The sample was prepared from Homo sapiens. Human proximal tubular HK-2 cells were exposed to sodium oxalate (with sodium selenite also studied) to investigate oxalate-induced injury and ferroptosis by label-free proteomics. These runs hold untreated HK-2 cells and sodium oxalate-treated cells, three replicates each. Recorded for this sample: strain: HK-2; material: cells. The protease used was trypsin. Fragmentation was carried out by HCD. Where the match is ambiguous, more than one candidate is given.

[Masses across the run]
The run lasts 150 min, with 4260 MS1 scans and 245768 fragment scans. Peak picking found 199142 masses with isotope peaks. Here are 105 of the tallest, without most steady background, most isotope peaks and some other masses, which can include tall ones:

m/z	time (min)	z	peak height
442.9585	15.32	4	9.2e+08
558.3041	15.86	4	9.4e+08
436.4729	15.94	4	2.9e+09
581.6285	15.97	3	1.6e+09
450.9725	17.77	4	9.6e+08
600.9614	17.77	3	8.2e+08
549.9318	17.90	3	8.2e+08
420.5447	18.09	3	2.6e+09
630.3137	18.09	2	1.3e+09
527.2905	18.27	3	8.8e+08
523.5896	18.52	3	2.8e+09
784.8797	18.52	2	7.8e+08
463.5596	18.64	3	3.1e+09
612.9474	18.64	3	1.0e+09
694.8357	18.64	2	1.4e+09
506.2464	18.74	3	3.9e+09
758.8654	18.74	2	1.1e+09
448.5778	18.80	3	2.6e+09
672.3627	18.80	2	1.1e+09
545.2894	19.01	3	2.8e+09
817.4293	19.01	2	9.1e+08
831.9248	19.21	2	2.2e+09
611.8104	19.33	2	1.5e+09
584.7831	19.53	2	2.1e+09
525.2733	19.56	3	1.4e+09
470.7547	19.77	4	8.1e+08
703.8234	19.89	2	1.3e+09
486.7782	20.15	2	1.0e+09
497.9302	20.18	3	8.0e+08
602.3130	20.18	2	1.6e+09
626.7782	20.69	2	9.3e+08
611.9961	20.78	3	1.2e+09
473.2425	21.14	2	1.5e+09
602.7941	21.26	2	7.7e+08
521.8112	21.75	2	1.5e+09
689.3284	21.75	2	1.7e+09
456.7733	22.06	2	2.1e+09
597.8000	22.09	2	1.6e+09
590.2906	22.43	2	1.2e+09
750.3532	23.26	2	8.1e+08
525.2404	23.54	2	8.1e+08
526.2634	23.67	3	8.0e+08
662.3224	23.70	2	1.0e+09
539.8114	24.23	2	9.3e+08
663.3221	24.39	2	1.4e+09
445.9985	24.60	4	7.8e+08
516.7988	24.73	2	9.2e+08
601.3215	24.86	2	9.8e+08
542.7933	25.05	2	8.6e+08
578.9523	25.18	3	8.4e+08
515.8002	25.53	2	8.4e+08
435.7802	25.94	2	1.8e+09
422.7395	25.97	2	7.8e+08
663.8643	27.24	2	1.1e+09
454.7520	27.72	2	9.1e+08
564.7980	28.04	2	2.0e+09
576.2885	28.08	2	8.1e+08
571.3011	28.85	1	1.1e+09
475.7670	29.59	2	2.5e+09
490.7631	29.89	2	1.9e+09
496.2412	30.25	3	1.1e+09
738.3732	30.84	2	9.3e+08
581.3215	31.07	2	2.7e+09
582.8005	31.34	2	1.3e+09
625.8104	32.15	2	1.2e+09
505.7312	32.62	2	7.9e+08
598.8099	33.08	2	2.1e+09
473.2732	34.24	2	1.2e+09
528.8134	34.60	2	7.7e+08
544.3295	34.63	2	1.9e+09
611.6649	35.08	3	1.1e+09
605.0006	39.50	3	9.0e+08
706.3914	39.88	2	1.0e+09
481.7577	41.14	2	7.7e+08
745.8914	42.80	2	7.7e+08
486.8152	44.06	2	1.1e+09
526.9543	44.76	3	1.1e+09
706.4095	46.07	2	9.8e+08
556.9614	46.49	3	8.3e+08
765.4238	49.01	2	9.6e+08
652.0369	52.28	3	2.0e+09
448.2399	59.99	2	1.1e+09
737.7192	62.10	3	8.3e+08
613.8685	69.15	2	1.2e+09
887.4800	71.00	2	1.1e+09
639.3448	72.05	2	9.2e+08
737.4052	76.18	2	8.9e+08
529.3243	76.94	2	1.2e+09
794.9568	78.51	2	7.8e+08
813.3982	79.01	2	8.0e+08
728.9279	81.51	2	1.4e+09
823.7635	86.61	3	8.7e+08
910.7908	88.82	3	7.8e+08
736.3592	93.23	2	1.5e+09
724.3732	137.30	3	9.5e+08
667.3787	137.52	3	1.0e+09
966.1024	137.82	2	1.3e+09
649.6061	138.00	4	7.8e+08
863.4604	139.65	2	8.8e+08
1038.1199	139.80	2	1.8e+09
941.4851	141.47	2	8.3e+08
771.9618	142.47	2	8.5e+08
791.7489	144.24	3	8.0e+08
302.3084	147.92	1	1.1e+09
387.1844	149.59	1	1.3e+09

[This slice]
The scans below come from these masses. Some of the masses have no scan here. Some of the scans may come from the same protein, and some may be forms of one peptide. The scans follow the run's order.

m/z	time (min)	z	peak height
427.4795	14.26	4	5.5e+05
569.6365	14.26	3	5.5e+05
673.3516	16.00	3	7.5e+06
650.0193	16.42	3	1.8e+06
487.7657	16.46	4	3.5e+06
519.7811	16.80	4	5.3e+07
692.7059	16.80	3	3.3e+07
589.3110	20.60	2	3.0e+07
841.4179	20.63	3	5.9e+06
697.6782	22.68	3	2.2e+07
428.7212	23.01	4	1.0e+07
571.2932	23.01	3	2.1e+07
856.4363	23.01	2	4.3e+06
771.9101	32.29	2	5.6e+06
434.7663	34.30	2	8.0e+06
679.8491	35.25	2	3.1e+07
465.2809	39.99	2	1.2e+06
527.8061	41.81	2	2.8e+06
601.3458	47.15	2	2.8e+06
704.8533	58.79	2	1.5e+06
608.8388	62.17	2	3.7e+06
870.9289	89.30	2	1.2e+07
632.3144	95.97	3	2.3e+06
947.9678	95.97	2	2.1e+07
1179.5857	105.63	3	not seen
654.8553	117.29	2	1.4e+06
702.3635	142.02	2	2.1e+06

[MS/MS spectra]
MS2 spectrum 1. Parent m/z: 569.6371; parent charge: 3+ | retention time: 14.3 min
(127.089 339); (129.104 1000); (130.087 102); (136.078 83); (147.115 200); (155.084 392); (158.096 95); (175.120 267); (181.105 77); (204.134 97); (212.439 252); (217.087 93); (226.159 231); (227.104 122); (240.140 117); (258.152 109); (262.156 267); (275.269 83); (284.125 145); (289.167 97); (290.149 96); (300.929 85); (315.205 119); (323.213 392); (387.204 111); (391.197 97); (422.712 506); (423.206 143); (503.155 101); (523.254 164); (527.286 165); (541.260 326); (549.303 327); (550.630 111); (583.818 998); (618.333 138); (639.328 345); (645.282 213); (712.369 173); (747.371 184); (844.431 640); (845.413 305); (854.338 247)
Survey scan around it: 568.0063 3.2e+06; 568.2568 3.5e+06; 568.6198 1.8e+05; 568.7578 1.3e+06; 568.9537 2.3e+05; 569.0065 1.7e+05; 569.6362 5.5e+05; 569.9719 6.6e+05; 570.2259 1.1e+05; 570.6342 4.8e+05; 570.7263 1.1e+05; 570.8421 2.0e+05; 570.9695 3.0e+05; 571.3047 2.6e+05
Fragment ions: {"175.120": "y1", "262.156": "y2", "391.197": "y3", "618.333": "y5", "747.371": "y6", "844.431": "y7", "422.712": "y7^2+", "583.818": "y10^2+", "712.369": "y12^2+", "550.630": "y14^3+", "155.084": "b2", "284.125": "b3", "541.260": "b5", "158.096": "y1-NH3", "639.328": "y11-H2O^2+", "523.254": "b5-H2O", "127.089": "a2", "226.159": "int PK", "227.104": "int PE"}
Possible sequences:
#1 GPEKEPPKPEQVESR: 0.99
Source protein: Perilipin-3 (PLIN3, O60664)

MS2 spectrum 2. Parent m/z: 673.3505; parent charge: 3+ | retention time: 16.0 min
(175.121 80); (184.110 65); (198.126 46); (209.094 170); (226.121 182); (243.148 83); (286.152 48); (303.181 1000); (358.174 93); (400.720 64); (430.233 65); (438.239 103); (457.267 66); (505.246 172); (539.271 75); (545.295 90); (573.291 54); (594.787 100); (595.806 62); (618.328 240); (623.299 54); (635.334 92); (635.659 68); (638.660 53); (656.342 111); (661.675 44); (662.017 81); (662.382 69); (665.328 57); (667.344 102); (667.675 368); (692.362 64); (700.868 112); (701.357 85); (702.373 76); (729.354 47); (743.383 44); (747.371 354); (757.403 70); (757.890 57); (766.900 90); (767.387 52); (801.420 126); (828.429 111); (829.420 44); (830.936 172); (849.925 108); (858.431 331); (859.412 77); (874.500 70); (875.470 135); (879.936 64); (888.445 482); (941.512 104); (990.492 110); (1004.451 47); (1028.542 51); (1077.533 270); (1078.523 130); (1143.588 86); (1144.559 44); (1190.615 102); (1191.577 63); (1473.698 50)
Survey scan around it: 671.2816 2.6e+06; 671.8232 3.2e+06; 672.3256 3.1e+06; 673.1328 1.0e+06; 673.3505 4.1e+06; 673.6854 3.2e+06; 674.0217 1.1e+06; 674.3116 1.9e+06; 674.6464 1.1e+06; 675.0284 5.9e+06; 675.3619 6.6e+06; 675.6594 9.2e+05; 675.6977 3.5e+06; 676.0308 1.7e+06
Fragment ions: -
Possible sequences: unassigned

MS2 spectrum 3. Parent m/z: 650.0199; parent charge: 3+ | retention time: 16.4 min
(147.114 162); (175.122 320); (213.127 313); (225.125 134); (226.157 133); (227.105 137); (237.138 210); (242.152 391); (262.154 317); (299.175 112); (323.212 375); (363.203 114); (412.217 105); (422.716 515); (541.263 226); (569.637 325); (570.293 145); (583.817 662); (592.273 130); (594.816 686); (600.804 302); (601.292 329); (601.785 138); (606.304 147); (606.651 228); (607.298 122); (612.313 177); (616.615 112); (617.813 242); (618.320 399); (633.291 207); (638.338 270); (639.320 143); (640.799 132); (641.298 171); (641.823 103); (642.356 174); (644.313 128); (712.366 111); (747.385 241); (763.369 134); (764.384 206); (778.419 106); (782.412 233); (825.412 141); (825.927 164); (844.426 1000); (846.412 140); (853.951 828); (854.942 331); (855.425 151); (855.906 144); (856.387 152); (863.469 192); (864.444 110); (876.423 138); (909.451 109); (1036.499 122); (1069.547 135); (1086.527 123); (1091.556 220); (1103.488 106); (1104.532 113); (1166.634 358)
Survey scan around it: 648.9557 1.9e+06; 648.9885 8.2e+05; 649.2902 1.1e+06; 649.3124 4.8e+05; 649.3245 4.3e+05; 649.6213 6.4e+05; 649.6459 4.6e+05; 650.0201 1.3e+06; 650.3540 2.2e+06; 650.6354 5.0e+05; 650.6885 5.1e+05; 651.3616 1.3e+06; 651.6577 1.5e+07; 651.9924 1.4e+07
Against scan 1, this peptide measures about 241.15 Da heavier. Shared peaks include that scan's y1, y2, y5, y7, y7^2+ and y10^2+. Shifted by that mass: that scan's b5 to 782.412 (b7 here).
Fragment ions: {"175.122": "y1", "262.154": "y2", "618.320": "y5", "844.426": "y7", "422.716": "y7^2+", "1166.634": "y10", "583.817": "y10^2+", "853.951": "y15^2+", "569.637": "y15^3+", "242.152": "b2", "299.175": "b3", "782.412": "b7", "601.292": "y5-NH3", "909.451": "y16-NH3^2+", "225.125": "b2-NH3", "226.157": "int PK", "227.105": "int PE", "323.212": "int PPK"}
Possible sequences:
#1 LQGPEKEPPKPEQVESR: 0.99
Source protein: Perilipin-3 (PLIN3, O60664)

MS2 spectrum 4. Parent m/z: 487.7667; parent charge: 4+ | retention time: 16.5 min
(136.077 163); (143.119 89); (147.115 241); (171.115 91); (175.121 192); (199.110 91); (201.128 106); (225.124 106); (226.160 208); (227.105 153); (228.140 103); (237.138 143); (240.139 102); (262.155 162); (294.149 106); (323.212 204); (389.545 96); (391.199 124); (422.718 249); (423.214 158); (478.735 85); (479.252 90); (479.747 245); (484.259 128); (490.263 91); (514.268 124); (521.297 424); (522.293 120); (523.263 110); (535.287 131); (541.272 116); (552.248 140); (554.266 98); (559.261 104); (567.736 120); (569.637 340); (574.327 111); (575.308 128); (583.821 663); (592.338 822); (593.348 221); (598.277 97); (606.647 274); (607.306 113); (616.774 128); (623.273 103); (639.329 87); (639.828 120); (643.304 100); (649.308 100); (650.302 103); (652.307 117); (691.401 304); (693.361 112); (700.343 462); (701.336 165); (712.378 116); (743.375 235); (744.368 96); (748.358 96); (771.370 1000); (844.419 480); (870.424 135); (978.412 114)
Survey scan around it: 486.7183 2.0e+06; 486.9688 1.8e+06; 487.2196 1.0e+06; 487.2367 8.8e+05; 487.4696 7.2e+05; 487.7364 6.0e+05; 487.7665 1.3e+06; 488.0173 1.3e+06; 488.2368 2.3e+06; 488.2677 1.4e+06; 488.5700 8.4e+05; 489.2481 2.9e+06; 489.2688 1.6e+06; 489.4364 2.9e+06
Same neutral mass as scan 3, at another charge and at about the same time. The peaks in common include scan 3's y1, y2, y7, y7^2+, y10^2+ and y15^3+.
Fragment ions: {"175.121": "y1", "262.155": "y2", "391.199": "y3", "490.263": "y4", "844.419": "y7", "422.718": "y7^2+", "535.287": "y9^2+", "583.821": "y10^2+", "389.545": "y10^3+", "712.378": "y12^2+", "569.637": "y15^3+", "575.308": "y10-NH3^2+", "639.329": "y11-H2O^2+", "639.828": "y11-NH3^2+", "225.124": "b2-NH3", "592.338": "b11-H2O^2+", "323.212": "int PPK"}
Possible sequences:
#1 LQGPEKEPPKPEQVESR: 0.99
Source protein: Perilipin-3 (PLIN3, O60664)

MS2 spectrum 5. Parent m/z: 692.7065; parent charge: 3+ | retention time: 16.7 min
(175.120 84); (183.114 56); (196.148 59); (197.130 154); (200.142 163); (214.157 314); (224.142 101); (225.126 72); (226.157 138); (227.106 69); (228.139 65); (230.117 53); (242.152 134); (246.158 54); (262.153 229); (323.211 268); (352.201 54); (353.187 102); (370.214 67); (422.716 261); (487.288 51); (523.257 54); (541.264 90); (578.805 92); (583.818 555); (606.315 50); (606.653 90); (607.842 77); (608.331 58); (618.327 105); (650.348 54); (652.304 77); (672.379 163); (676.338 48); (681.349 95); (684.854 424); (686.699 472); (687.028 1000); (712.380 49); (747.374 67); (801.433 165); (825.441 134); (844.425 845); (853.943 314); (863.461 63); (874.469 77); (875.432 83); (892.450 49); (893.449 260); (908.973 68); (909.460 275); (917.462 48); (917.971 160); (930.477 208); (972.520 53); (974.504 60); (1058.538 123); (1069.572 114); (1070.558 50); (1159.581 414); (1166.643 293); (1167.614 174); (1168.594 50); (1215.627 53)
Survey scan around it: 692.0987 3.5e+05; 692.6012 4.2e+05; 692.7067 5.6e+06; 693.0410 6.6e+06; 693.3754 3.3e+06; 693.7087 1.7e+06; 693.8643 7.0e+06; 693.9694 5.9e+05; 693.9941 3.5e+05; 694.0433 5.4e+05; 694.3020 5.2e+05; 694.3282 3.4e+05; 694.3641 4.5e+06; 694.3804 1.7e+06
Against scan 3, this peptide measures about 128.06 Da heavier. The peaks in common include scan 3's y1, y2, y5, y7, y7^2+, y10^2+ and y15^2+. Shifted by that mass: scan 3's b2 to 370.214 (b3 here).
Fragment ions: {"175.120": "y1", "262.153": "y2", "618.327": "y5", "747.374": "y6", "844.425": "y7", "422.716": "y7^2+", "972.520": "y8", "1069.572": "y9", "583.818": "y10^2+", "712.380": "y12^2+", "825.441": "y14^2+", "853.943": "y15^2+", "917.971": "y16^2+", "242.152": "b2", "370.214": "b3", "908.973": "y16-H2O^2+", "909.460": "y16-NH3^2+", "224.142": "b2-H2O", "225.126": "b2-NH3", "352.201": "b3-H2O", "353.187": "b3-NH3", "893.449": "b8-NH3", "607.842": "b11-H2O^2+", "608.331": "b11-NH3^2+", "214.157": "a2", "686.699": "p-H2O^3+", "687.028": "p-NH3^3+", "226.157": "int PK", "227.106": "int PE", "323.211": "int PPK"}
Possible sequences:
#1 QLQGPEKEPPKPEQVESR: 0.99
Source protein: Perilipin-3 (PLIN3, O60664)

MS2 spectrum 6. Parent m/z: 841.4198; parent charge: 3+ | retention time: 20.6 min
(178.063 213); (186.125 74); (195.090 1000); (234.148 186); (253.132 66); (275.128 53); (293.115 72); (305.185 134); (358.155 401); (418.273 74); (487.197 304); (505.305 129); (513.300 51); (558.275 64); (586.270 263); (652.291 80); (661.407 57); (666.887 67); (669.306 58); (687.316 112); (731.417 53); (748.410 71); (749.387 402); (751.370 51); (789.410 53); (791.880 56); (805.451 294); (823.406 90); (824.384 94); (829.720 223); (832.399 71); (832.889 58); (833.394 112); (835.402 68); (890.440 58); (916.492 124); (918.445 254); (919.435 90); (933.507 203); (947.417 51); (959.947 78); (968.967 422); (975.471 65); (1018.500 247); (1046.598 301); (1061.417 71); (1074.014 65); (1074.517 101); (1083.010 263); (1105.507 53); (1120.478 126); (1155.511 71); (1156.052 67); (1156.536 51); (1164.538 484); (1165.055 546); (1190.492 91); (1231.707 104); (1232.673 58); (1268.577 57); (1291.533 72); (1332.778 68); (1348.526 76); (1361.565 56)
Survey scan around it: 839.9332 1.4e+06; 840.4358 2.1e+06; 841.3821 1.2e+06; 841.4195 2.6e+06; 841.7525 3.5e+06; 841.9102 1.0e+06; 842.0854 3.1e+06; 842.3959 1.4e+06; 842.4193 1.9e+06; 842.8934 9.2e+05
Fragment ions: {"234.148": "y2", "305.185": "y3", "418.273": "y4", "505.305": "y5", "661.407": "y7", "805.451": "y9", "933.507": "y10", "1046.598": "y11", "1231.707": "y13", "1332.778": "y14", "666.887": "y14^2+", "731.417": "y15^2+", "918.445": "y19^2+", "968.967": "y20^2+", "1018.500": "y21^2+", "195.090": "b2", "358.155": "b3", "487.197": "b4", "586.270": "b5", "687.316": "b6", "1061.417": "b10", "1190.492": "b11", "1291.533": "b12", "1348.526": "b13", "959.947": "b19^2+", "916.492": "y10-NH3", "1074.014": "y22-H2O^2+", "1074.517": "y22-NH3^2+", "1156.052": "y23-NH3^2+", "669.306": "b6-H2O", "558.275": "a5", "835.402": "p-H2O^3+", "186.125": "int GK", "293.115": "int YE"}
Possible sequences:
#1 GHYEVTGSDDETGKLQGSGVSLASK: 0.99
Source protein: Neuroblast differentiation-associated protein AHNAK (AHNAK, Q09666)

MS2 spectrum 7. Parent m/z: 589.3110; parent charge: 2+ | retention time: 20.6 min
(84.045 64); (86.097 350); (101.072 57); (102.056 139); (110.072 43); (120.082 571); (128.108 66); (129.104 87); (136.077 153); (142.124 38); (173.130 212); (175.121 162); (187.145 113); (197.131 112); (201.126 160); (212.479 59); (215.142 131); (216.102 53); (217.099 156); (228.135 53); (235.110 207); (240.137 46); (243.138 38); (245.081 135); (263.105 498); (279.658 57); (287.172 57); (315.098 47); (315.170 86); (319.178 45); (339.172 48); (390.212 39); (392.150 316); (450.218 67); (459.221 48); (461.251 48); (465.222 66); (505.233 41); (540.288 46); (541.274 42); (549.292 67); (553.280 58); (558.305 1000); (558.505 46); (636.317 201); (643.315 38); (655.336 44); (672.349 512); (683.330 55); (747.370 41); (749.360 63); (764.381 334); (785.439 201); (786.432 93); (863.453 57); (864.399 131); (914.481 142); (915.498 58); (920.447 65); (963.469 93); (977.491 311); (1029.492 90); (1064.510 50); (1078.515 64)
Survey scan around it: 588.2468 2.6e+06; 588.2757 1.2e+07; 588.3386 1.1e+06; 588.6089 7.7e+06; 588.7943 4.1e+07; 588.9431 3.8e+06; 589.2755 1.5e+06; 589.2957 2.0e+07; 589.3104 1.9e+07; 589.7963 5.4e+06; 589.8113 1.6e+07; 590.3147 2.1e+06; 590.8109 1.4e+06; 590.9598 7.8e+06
Fragment ions: {"175.121": "y1", "319.178": "y3", "450.218": "y4", "549.292": "y5", "636.317": "y6", "764.381": "y7", "863.453": "y8", "977.491": "y10", "201.126": "b2", "315.170": "b4", "240.137": "b3-H2O", "173.130": "a2", "216.102": "int TGG", "84.045": "immonium Q-NH3", "101.072": "immonium Q"}
Possible sequences:
#1 VTGGVQSVMGSR: 0.99
Source protein: Perilipin-3 (PLIN3, O60664)

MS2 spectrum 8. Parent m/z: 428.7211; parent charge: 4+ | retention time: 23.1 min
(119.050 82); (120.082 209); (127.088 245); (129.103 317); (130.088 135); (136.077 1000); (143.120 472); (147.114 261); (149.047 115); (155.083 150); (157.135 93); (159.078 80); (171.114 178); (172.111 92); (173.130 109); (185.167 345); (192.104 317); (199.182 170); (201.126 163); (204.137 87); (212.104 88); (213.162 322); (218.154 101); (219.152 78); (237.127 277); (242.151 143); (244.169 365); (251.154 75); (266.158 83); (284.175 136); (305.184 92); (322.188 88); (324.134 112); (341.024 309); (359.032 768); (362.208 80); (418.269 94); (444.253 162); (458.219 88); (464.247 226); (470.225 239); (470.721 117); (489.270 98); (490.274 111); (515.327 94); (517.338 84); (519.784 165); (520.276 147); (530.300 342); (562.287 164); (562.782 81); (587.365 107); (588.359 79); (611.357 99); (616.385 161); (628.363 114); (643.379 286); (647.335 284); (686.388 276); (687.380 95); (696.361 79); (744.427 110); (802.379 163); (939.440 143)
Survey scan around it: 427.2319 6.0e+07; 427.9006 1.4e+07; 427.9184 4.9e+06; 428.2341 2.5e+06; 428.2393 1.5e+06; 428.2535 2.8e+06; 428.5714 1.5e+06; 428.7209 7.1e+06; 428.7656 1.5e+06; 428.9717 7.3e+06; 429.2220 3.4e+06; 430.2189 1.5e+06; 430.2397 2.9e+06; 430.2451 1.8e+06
Fragment ions: {"147.114": "y1", "284.175": "y2", "802.379": "y6", "939.440": "y7", "470.225": "y7^2+", "562.287": "y9^2+", "647.335": "y11^2+", "464.247": "y12^3+", "129.103": "y1-H2O", "130.088": "y1-NH3", "237.127": "a2", "212.104": "int GPG", "242.151": "int GLA", "136.077": "immonium Y"}
Possible sequences:
#1 YTGPGLAIHC(+57.02)MQVHK: 0.99
Source protein: BUB3-interacting and GLEBS motif-containing protein ZNF207 (ZNF207, O43670)

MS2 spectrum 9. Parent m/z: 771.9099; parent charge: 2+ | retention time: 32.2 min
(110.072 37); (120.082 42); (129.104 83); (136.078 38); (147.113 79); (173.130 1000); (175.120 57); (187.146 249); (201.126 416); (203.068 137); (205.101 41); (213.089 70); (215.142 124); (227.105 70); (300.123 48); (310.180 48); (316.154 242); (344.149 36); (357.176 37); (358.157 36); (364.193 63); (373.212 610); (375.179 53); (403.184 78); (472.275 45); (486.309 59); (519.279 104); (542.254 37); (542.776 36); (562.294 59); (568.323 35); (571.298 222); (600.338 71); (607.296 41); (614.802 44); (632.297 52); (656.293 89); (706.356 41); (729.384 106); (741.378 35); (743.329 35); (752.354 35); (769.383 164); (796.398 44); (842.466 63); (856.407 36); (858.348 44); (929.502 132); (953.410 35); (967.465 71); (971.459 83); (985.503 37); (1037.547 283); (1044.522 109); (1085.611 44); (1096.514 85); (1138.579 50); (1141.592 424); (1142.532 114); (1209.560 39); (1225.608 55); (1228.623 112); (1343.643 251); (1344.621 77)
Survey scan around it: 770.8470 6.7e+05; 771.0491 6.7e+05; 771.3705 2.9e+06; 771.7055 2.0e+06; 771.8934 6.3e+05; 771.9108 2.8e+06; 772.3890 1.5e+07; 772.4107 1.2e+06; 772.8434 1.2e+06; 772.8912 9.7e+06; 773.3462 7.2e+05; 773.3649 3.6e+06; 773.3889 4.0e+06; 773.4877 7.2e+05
Fragment ions: {"147.113": "y1", "568.323": "y5", "1037.547": "y10", "519.279": "y10^2+", "1138.579": "y11", "1225.608": "y12", "205.101": "b2", "129.104": "y1-H2O", "201.126": "y2-NH3", "110.072": "immonium H", "120.082": "immonium F"}
Possible sequences:
#1 FGISTPGSDLHVNAK: 0.65
Source protein: Neuroblast differentiation-associated protein AHNAK (AHNAK, Q09666), if the peptide is right

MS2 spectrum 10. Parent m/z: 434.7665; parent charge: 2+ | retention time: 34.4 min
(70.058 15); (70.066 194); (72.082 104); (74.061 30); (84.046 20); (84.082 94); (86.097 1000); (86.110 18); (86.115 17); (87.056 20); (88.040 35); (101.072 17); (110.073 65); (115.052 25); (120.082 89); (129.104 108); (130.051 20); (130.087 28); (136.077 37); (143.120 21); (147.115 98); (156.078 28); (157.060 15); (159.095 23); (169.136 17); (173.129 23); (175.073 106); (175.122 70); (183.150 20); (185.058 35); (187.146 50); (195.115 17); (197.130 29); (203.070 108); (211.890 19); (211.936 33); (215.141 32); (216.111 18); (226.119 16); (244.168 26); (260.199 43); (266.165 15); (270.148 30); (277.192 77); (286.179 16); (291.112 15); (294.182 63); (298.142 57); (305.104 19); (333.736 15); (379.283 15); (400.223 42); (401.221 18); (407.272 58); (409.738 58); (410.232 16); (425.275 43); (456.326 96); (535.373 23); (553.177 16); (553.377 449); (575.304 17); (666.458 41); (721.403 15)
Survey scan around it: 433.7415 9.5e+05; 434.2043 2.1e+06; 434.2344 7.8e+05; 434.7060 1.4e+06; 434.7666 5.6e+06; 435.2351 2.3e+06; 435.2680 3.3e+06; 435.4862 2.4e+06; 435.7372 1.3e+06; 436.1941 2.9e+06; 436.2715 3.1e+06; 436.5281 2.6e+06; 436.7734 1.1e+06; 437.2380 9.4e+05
Fragment ions: {"147.115": "y1", "260.199": "y2", "456.326": "y4", "553.377": "y5", "277.192": "y5^2+", "666.458": "y6", "333.736": "y6^2+", "203.070": "b2", "129.104": "y1-H2O", "130.087": "y1-NH3", "185.058": "b2-H2O", "298.142": "b3-H2O", "88.040": "a1", "175.073": "a2", "169.136": "int PV-CO", "195.115": "int PP", "197.130": "int PV", "294.182": "int PPV", "407.272": "int LPPV", "70.066": "immonium P", "72.082": "immonium V", "84.082": "immonium K-NH3", "86.097": "immonium L/I"}
Possible sequences:
#1 DSLPPVIK: 0.98
Source protein: Nucleoporin Nup37 (NUP37, Q8NFH4)

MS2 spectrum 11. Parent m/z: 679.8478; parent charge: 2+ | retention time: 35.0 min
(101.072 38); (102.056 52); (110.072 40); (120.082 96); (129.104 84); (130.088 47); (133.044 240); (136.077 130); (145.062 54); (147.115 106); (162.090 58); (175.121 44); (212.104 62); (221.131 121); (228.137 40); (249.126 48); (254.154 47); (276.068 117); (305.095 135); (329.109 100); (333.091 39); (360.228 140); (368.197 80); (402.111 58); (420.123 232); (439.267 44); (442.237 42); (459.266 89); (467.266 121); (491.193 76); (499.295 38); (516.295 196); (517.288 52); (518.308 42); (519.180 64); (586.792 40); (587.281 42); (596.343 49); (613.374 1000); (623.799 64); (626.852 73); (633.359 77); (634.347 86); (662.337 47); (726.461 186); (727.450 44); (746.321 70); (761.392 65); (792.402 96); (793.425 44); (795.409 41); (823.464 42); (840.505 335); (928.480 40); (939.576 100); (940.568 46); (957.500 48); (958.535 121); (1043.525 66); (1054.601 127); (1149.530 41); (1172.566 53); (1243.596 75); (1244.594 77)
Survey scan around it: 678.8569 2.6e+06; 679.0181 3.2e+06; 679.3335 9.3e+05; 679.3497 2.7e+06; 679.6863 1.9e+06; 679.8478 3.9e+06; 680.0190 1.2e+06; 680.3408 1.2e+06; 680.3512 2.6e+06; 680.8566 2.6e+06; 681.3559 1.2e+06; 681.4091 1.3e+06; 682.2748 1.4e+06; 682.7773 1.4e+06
Fragment ions: {"147.115": "y1", "360.228": "y3", "613.374": "y6", "726.461": "y7", "840.505": "y8", "939.576": "y9", "1054.601": "y10", "145.062": "b2", "305.095": "b3", "420.123": "b4", "746.321": "b7", "129.104": "y1-H2O", "130.088": "y1-NH3", "499.295": "y5-NH3", "596.343": "y6-NH3", "402.111": "b4-H2O", "228.137": "int NL", "254.154": "int PGV", "276.068": "int C(+57.02)D", "333.091": "int GC(+57.02)D", "368.197": "int PGVN", "442.237": "int DVNL", "467.266": "int PGVNV", "133.044": "immonium C(cam)"}
Possible sequences:
#1 SGC(+57.02)DVNLPGVNVK: 0.99
Source protein: Neuroblast differentiation-associated protein AHNAK (AHNAK, Q09666)

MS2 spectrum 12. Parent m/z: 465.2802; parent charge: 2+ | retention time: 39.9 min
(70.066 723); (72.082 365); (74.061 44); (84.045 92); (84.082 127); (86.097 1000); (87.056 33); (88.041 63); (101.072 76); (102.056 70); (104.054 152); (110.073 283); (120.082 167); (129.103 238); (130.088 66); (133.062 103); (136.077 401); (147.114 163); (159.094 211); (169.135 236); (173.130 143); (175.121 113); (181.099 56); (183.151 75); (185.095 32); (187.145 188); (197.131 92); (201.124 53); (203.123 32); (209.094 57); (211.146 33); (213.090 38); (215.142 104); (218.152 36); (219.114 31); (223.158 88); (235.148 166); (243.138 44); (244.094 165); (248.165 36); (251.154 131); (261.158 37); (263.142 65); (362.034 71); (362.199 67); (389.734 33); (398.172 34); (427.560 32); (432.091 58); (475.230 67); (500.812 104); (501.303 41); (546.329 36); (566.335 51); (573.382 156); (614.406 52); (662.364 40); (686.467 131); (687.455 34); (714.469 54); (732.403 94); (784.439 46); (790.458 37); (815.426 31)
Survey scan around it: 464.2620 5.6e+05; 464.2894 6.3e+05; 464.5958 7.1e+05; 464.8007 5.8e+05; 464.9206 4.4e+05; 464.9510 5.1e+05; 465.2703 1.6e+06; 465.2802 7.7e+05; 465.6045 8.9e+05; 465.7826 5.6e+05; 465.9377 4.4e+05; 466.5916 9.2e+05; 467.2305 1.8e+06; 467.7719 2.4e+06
Fragment ions: {"147.114": "y1", "218.152": "y2", "573.382": "y5", "686.467": "y6", "244.094": "b2", "129.103": "y1-H2O", "130.088": "y1-NH3", "201.124": "y2-NH3", "87.056": "a1", "72.082": "immonium V", "84.045": "immonium E-H2O", "84.082": "immonium K-NH3", "86.097": "immonium L/I", "101.072": "immonium Q", "102.056": "immonium E"}
Possible sequences:
#1 NELVQKAK: 0.20
#2 DQLSLVVR: 0.05
The evidence is split between these peptides.

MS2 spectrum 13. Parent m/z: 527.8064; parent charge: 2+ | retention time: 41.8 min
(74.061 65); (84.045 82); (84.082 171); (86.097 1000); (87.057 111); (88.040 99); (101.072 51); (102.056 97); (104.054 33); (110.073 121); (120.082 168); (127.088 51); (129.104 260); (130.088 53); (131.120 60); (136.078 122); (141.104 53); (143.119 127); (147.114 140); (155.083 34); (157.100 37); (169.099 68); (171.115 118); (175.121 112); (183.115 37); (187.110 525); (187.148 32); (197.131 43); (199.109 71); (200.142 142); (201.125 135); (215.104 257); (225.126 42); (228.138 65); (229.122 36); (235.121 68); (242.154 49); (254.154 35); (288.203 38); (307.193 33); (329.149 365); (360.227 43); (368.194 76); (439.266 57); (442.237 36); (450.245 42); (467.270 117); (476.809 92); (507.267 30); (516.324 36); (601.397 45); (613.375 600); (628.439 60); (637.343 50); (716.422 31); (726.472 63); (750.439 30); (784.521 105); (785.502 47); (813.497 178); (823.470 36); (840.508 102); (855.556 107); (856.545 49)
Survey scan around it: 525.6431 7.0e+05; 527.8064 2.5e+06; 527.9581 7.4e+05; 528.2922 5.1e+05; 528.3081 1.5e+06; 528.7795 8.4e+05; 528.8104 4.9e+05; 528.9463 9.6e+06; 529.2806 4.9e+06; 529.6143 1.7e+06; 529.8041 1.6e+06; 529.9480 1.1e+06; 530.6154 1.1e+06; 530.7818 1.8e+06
Relative to scan 11, this peptide measures about 304.08 Da lighter. The peaks in common include that scan's y1, y3, y6, y7 and y8. Moved by the same mass: that scan's b7 to 442.237 (b4 here).
Fragment ions: {"147.114": "y1", "360.227": "y3", "516.324": "y5", "613.375": "y6", "307.193": "y6^2+", "726.472": "y7", "840.508": "y8", "215.104": "b2", "329.149": "b3", "442.237": "b4", "129.104": "y1-H2O", "130.088": "y1-NH3", "823.470": "y8-NH3", "88.040": "a1", "187.110": "a2", "127.088": "int PG-CO", "155.083": "int PG", "157.100": "int GV", "200.142": "int NL-CO", "228.138": "int NL", "254.154": "int PGV", "467.270": "int PGVNV", "84.082": "immonium K-NH3", "86.097": "immonium L/I", "87.057": "immonium N"}
Possible sequences:
#1 DVNLPGVNVK: 0.99
Source protein: Neuroblast differentiation-associated protein AHNAK (AHNAK, Q09666)

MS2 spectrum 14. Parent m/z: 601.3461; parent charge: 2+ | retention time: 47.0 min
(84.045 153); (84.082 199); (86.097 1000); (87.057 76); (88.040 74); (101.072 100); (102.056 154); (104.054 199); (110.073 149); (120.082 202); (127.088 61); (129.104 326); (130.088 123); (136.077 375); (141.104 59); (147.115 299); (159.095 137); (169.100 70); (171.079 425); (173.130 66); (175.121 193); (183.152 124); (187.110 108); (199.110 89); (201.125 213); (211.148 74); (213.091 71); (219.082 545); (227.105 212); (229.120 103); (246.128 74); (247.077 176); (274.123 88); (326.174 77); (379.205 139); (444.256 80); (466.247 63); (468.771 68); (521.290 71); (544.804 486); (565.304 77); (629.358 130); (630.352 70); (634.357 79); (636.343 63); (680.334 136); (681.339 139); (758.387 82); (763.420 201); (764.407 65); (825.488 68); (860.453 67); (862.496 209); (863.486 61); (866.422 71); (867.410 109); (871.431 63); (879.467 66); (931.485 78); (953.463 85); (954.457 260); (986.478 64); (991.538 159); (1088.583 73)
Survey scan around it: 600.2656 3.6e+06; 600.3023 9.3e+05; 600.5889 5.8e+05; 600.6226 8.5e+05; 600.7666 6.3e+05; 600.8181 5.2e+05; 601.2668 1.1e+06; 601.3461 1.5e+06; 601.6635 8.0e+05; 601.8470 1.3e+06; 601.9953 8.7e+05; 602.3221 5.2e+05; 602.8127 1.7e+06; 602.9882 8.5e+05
Fragment ions: {"147.115": "y1", "521.290": "y5", "763.420": "y7", "862.496": "y8", "991.538": "y9", "1088.583": "y10", "544.804": "y10^2+", "211.148": "b2", "129.104": "y1-H2O", "130.088": "y1-NH3", "183.152": "a2", "326.174": "int PEV", "84.045": "immonium E-H2O", "84.082": "immonium K-NH3", "86.097": "immonium L/I", "102.056": "immonium E"}
Possible sequences:
#1 LPEVELSVSTK: 0.99
Source protein: Neuroblast differentiation-associated protein AHNAK (AHNAK, Q09666)

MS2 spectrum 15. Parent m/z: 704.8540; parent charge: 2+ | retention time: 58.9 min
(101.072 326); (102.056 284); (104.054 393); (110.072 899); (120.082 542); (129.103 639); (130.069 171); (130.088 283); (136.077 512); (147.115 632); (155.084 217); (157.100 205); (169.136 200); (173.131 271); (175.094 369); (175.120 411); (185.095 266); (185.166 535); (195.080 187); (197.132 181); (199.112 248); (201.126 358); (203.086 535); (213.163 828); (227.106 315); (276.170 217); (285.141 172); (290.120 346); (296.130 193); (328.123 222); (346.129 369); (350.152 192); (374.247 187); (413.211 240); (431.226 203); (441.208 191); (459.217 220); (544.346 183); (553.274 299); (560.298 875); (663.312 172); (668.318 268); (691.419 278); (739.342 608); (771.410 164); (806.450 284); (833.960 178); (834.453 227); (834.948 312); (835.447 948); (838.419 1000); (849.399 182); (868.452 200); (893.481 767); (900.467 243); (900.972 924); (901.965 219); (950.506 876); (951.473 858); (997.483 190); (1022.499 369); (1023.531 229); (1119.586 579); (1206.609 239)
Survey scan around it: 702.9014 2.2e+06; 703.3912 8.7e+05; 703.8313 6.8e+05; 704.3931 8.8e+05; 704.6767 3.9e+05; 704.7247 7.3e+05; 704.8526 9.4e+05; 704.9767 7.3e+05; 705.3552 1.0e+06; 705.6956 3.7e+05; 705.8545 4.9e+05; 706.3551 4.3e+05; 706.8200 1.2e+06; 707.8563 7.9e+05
Fragment ions: {"147.115": "y1", "374.247": "y3", "544.346": "y5", "691.419": "y6", "806.450": "y7", "893.481": "y8", "1119.586": "y10", "560.298": "y10^2+", "1206.609": "y11", "203.086": "b2", "290.120": "b3", "129.103": "y1-H2O", "130.088": "y1-NH3", "175.094": "a2", "102.056": "immonium E", "104.054": "immonium M", "120.082": "immonium F"}
Possible sequences:
#1 MASPESDFGINLK: 0.99
Source protein: Neuroblast differentiation-associated protein AHNAK (AHNAK, Q09666)

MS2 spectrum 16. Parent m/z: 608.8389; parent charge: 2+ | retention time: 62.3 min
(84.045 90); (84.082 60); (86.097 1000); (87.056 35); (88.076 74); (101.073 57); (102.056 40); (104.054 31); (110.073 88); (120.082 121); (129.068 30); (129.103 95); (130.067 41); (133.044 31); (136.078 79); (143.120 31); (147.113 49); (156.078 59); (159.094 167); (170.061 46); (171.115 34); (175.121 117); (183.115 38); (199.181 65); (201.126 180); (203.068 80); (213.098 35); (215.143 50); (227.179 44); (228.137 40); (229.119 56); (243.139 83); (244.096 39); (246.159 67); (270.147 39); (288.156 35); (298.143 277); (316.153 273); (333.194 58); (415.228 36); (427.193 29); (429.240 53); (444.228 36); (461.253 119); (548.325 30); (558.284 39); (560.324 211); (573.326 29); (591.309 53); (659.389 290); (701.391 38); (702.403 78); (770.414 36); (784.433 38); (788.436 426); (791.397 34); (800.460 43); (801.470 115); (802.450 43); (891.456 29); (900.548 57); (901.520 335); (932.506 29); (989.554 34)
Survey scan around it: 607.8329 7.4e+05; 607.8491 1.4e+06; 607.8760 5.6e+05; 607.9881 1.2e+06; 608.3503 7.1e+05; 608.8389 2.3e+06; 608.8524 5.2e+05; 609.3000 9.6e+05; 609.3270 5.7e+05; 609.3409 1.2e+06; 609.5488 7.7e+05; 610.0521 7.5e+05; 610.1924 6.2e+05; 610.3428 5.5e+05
Fragment ions: {"175.121": "y1", "333.194": "y3", "461.253": "y4", "560.324": "y5", "659.389": "y6", "788.436": "y7", "901.520": "y8", "203.068": "b2", "316.153": "b3", "429.240": "b4", "558.284": "b5", "444.228": "y4-NH3", "770.414": "y7-H2O", "298.143": "b3-H2O", "288.156": "a3", "183.115": "int SI-H2O", "199.181": "int IL-CO", "201.126": "int SI", "215.143": "int LE-CO", "227.179": "int IL", "228.137": "int VQ", "229.119": "int EV", "243.139": "int LE", "84.045": "immonium E-H2O", "86.097": "immonium L/I", "101.073": "immonium Q", "102.056": "immonium E"}
Possible sequences:
#1 DSILEVVQTGR: 0.99
Source protein: Protein PALS2 (PALS2, Q9NZW5)

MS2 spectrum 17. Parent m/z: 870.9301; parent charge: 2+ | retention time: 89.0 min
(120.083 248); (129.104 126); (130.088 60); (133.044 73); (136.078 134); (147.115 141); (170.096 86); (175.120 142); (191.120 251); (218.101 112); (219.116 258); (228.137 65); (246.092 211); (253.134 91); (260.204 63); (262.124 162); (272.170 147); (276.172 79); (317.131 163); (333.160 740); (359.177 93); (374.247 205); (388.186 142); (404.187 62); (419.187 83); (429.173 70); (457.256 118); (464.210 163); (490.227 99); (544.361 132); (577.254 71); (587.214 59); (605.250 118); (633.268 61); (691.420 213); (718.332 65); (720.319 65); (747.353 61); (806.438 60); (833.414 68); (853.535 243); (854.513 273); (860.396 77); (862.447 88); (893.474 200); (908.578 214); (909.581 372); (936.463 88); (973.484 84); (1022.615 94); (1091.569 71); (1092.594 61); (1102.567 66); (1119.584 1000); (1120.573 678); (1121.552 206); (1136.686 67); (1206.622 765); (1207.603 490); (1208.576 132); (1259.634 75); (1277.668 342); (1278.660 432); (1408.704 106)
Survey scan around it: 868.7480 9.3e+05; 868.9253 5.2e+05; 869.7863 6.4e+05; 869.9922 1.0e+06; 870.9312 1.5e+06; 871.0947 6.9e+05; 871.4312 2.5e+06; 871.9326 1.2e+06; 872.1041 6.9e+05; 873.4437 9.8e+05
Relative to scan 15, this peptide measures about 332.15 Da heavier. Recurring here: scan 15's y1, y3, y6, y7, y8, y10 and y11.
Fragment ions: {"147.115": "y1", "260.204": "y2", "374.247": "y3", "544.361": "y5", "691.420": "y6", "806.438": "y7", "893.474": "y8", "1119.584": "y10", "1206.622": "y11", "1277.668": "y12", "1408.704": "y13", "219.116": "b2", "333.160": "b3", "464.210": "b4", "129.104": "y1-H2O", "130.088": "y1-NH3", "1102.567": "y10-NH3", "1259.634": "y12-H2O", "605.250": "b6-NH3", "191.120": "a2", "317.131": "int NMA", "120.083": "immonium F", "1278.660": "y12 isotope"}
Possible sequences:
#1 AFNMASPESDFGINLK: 0.99
Source protein: Neuroblast differentiation-associated protein AHNAK (AHNAK, Q09666)

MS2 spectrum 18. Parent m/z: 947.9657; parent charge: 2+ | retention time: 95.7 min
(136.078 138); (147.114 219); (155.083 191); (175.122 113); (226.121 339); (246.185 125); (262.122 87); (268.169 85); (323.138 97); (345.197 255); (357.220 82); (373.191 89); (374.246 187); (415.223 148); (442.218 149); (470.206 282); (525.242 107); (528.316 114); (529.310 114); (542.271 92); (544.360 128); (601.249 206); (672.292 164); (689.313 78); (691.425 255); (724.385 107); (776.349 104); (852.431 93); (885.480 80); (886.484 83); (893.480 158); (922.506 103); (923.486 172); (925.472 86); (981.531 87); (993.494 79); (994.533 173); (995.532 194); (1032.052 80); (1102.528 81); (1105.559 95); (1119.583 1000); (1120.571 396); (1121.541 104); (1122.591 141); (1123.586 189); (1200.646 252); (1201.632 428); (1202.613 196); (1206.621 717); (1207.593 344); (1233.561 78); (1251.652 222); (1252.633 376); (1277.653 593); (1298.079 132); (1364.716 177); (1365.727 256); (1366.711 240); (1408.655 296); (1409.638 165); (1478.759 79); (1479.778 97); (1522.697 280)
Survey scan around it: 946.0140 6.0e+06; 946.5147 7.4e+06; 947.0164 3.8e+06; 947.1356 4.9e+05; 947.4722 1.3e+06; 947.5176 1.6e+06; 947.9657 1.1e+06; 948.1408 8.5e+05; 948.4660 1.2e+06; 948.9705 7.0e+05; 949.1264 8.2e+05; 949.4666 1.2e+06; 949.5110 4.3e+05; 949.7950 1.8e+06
Relative to scan 17, the neutral mass is about 154.07 Da heavier. Shared peaks include that scan's y1, y3, y5, y6, y8, y10, y11 and y12. Moved by the same mass: that scan's b2 to 373.191 (b4 here).
Fragment ions: {"147.114": "y1", "374.246": "y3", "544.360": "y5", "691.425": "y6", "893.480": "y8", "1119.583": "y10", "1206.621": "y11", "1277.653": "y12", "155.083": "b2", "226.121": "b3", "373.191": "b4", "689.313": "b7", "776.349": "b8", "357.220": "y3-NH3", "470.206": "b5-NH3", "601.249": "b6-NH3", "672.292": "b7-NH3", "345.197": "a4", "262.122": "int FN"}
Possible sequences:
#1 GPAFNMASPESDFGINLK: 0.99
Source protein: Neuroblast differentiation-associated protein AHNAK (AHNAK, Q09666)

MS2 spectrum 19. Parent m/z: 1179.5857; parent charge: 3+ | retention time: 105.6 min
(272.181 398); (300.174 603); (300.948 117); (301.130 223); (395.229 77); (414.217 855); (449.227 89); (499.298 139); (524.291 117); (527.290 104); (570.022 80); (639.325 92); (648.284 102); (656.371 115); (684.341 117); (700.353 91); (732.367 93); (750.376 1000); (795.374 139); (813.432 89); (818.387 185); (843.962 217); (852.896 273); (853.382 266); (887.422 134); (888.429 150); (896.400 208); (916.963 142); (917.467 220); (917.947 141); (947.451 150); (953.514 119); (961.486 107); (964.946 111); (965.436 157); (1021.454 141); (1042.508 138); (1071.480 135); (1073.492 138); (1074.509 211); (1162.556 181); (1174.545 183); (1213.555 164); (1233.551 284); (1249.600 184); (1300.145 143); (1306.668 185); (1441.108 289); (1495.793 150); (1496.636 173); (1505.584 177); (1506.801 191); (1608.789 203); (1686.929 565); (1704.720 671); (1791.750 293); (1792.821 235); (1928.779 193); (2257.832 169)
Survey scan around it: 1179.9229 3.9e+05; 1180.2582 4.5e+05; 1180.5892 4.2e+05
Fragment ions: {"395.229": "y3", "750.376": "y6", "887.422": "y7", "1073.492": "y8", "1233.551": "y9", "1704.720": "y14", "1791.750": "y15", "896.400": "y15^2+", "1021.454": "y17^2+", "300.174": "b2", "414.217": "b3", "527.290": "b4", "1495.793": "b13", "916.963": "b16^2+", "732.367": "y6-H2O", "639.325": "b5-NH3", "499.298": "a4", "888.429": "y7 isotope", "917.467": "b16^2+ isotope"}
Possible sequences:
#1 IWNLEGVQTAHFVLHSPGMSVC(+57.02)WHPEETFK: 0.90
Source protein: Nucleoporin Nup37 (NUP37, Q8NFH4)

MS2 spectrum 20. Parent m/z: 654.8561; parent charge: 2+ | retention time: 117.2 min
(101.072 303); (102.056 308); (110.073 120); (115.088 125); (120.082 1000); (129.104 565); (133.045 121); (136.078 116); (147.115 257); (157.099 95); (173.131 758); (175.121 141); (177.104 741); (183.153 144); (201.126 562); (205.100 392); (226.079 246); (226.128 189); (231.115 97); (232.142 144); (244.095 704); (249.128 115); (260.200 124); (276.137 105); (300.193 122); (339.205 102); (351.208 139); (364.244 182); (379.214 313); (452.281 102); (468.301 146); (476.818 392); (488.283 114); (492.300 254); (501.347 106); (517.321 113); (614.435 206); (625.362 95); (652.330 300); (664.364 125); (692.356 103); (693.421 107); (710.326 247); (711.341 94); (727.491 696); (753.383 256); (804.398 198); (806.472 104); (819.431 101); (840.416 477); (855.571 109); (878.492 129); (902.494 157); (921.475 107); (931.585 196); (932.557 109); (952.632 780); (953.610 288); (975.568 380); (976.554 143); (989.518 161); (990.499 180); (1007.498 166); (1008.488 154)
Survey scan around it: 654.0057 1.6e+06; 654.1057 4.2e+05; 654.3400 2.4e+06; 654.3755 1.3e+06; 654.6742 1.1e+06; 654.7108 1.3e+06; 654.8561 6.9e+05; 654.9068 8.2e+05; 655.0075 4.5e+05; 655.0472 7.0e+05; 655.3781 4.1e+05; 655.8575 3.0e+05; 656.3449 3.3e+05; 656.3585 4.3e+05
Fragment ions: {"147.115": "y1", "351.208": "y3", "664.364": "y6", "878.492": "y8", "975.568": "y9", "488.283": "y9^2+", "205.100": "b2", "129.104": "y1-H2O", "177.104": "a2", "625.362": "int PTLEAL", "102.056": "immonium E", "120.082": "immonium F"}
Possible sequences:
#1 GFEPTLEALFGK: 0.99
Source protein: Apolipoprotein B-100 (APOB, P04114)

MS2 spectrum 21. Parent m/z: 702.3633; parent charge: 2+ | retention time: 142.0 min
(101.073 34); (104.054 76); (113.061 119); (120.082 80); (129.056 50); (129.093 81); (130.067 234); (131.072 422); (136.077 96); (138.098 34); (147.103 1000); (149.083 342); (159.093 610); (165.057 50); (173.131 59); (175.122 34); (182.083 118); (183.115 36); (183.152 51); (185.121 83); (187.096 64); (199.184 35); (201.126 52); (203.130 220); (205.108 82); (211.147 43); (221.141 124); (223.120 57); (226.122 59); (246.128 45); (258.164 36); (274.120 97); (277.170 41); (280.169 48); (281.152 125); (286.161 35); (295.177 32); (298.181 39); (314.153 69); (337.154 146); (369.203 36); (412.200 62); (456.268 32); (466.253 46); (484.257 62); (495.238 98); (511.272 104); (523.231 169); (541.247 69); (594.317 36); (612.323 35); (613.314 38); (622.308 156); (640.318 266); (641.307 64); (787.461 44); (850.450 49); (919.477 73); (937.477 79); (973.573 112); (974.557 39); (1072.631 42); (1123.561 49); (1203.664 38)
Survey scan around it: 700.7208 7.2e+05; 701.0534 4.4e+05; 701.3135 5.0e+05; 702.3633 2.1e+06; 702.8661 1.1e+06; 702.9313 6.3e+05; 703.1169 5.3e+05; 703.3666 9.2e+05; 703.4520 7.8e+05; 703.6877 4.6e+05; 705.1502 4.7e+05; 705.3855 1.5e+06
Fragment ions: {"182.083": "y1", "281.152": "y2", "541.247": "b4", "640.318": "b5", "850.450": "b7", "937.477": "b8", "1123.561": "b9", "337.154": "b3-H2O", "523.231": "b4-H2O", "622.308": "b5-H2O", "919.477": "b8-H2O", "612.323": "a5", "280.169": "int PIS-H2O", "298.181": "int PIS", "412.200": "int PQW", "484.257": "int PISW", "511.272": "int PQWV", "101.073": "immonium Q", "136.077": "immonium Y", "159.093": "immonium W"}
Possible sequences:
#1 EPQWVPISWVY: 0.99
Source protein: Protein PALS2 (PALS2, Q9NZW5)

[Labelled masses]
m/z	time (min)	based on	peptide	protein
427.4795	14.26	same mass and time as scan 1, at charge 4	GPEKEPPKPEQVESR	PLIN3
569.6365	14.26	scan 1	GPEKEPPKPEQVESR	PLIN3
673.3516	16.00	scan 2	not assigned	-
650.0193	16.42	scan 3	LQGPEKEPPKPEQVESR	PLIN3
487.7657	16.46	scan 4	LQGPEKEPPKPEQVESR	PLIN3
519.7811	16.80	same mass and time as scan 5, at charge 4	QLQGPEKEPPKPEQVESR	PLIN3
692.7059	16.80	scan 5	QLQGPEKEPPKPEQVESR	PLIN3
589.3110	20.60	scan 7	VTGGVQSVMGSR	PLIN3
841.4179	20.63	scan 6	GHYEVTGSDDETGKLQGSGVSLASK	AHNAK
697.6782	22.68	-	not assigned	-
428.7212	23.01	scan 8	YTGPGLAIHC(+57.02)MQVHK	ZNF207
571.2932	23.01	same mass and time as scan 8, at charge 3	YTGPGLAIHC(+57.02)MQVHK	ZNF207
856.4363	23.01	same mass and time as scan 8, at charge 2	YTGPGLAIHC(+57.02)MQVHK	ZNF207
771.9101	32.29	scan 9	FGISTPGSDLHVNAK (uncertain)	AHNAK, if the peptide is right
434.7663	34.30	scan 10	DSLPPVIK	NUP37
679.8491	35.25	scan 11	SGC(+57.02)DVNLPGVNVK	AHNAK
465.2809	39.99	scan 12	NELVQKAK (only a guess)	-
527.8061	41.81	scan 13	DVNLPGVNVK	AHNAK
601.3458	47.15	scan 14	LPEVELSVSTK	AHNAK
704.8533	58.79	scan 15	MASPESDFGINLK	AHNAK
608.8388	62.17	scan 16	DSILEVVQTGR	PALS2
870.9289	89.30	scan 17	AFNMASPESDFGINLK	AHNAK
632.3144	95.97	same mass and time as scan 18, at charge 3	GPAFNMASPESDFGINLK	AHNAK
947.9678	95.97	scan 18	GPAFNMASPESDFGINLK	AHNAK
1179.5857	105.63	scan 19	IWNLEGVQTAHFVLHSPGMSVC(+57.02)WHPEETFK	NUP37
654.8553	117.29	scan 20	GFEPTLEALFGK	APOB
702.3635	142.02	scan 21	EPQWVPISWVY	PALS2

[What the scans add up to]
- Scans 1, 3, 4, 5 and 7: 4 peptides of Perilipin-3 (PLIN3, O60664). These scans cover residues 169-180 and 308-325 of its 434 residues.
- Scans 6, 11, 13, 14, 15, 17 and 18: 7 peptides of Neuroblast differentiation-associated protein AHNAK (AHNAK, Q09666). These scans cover residues 5500-5512, 5545-5562, 5834-5858 and 5878-5888 of its 5890 residues. Scan 9 may belong here too.
- Scans 10 and 19: 2 peptides of Nucleoporin Nup37 (NUP37, Q8NFH4). These scans cover residues 87-94 and 151-180 of its 326 residues.
- Scans 16 and 21: 2 peptides of Protein PALS2 (PALS2, Q9NZW5). These scans cover residues 420-430 and 530-540 of its 540 residues.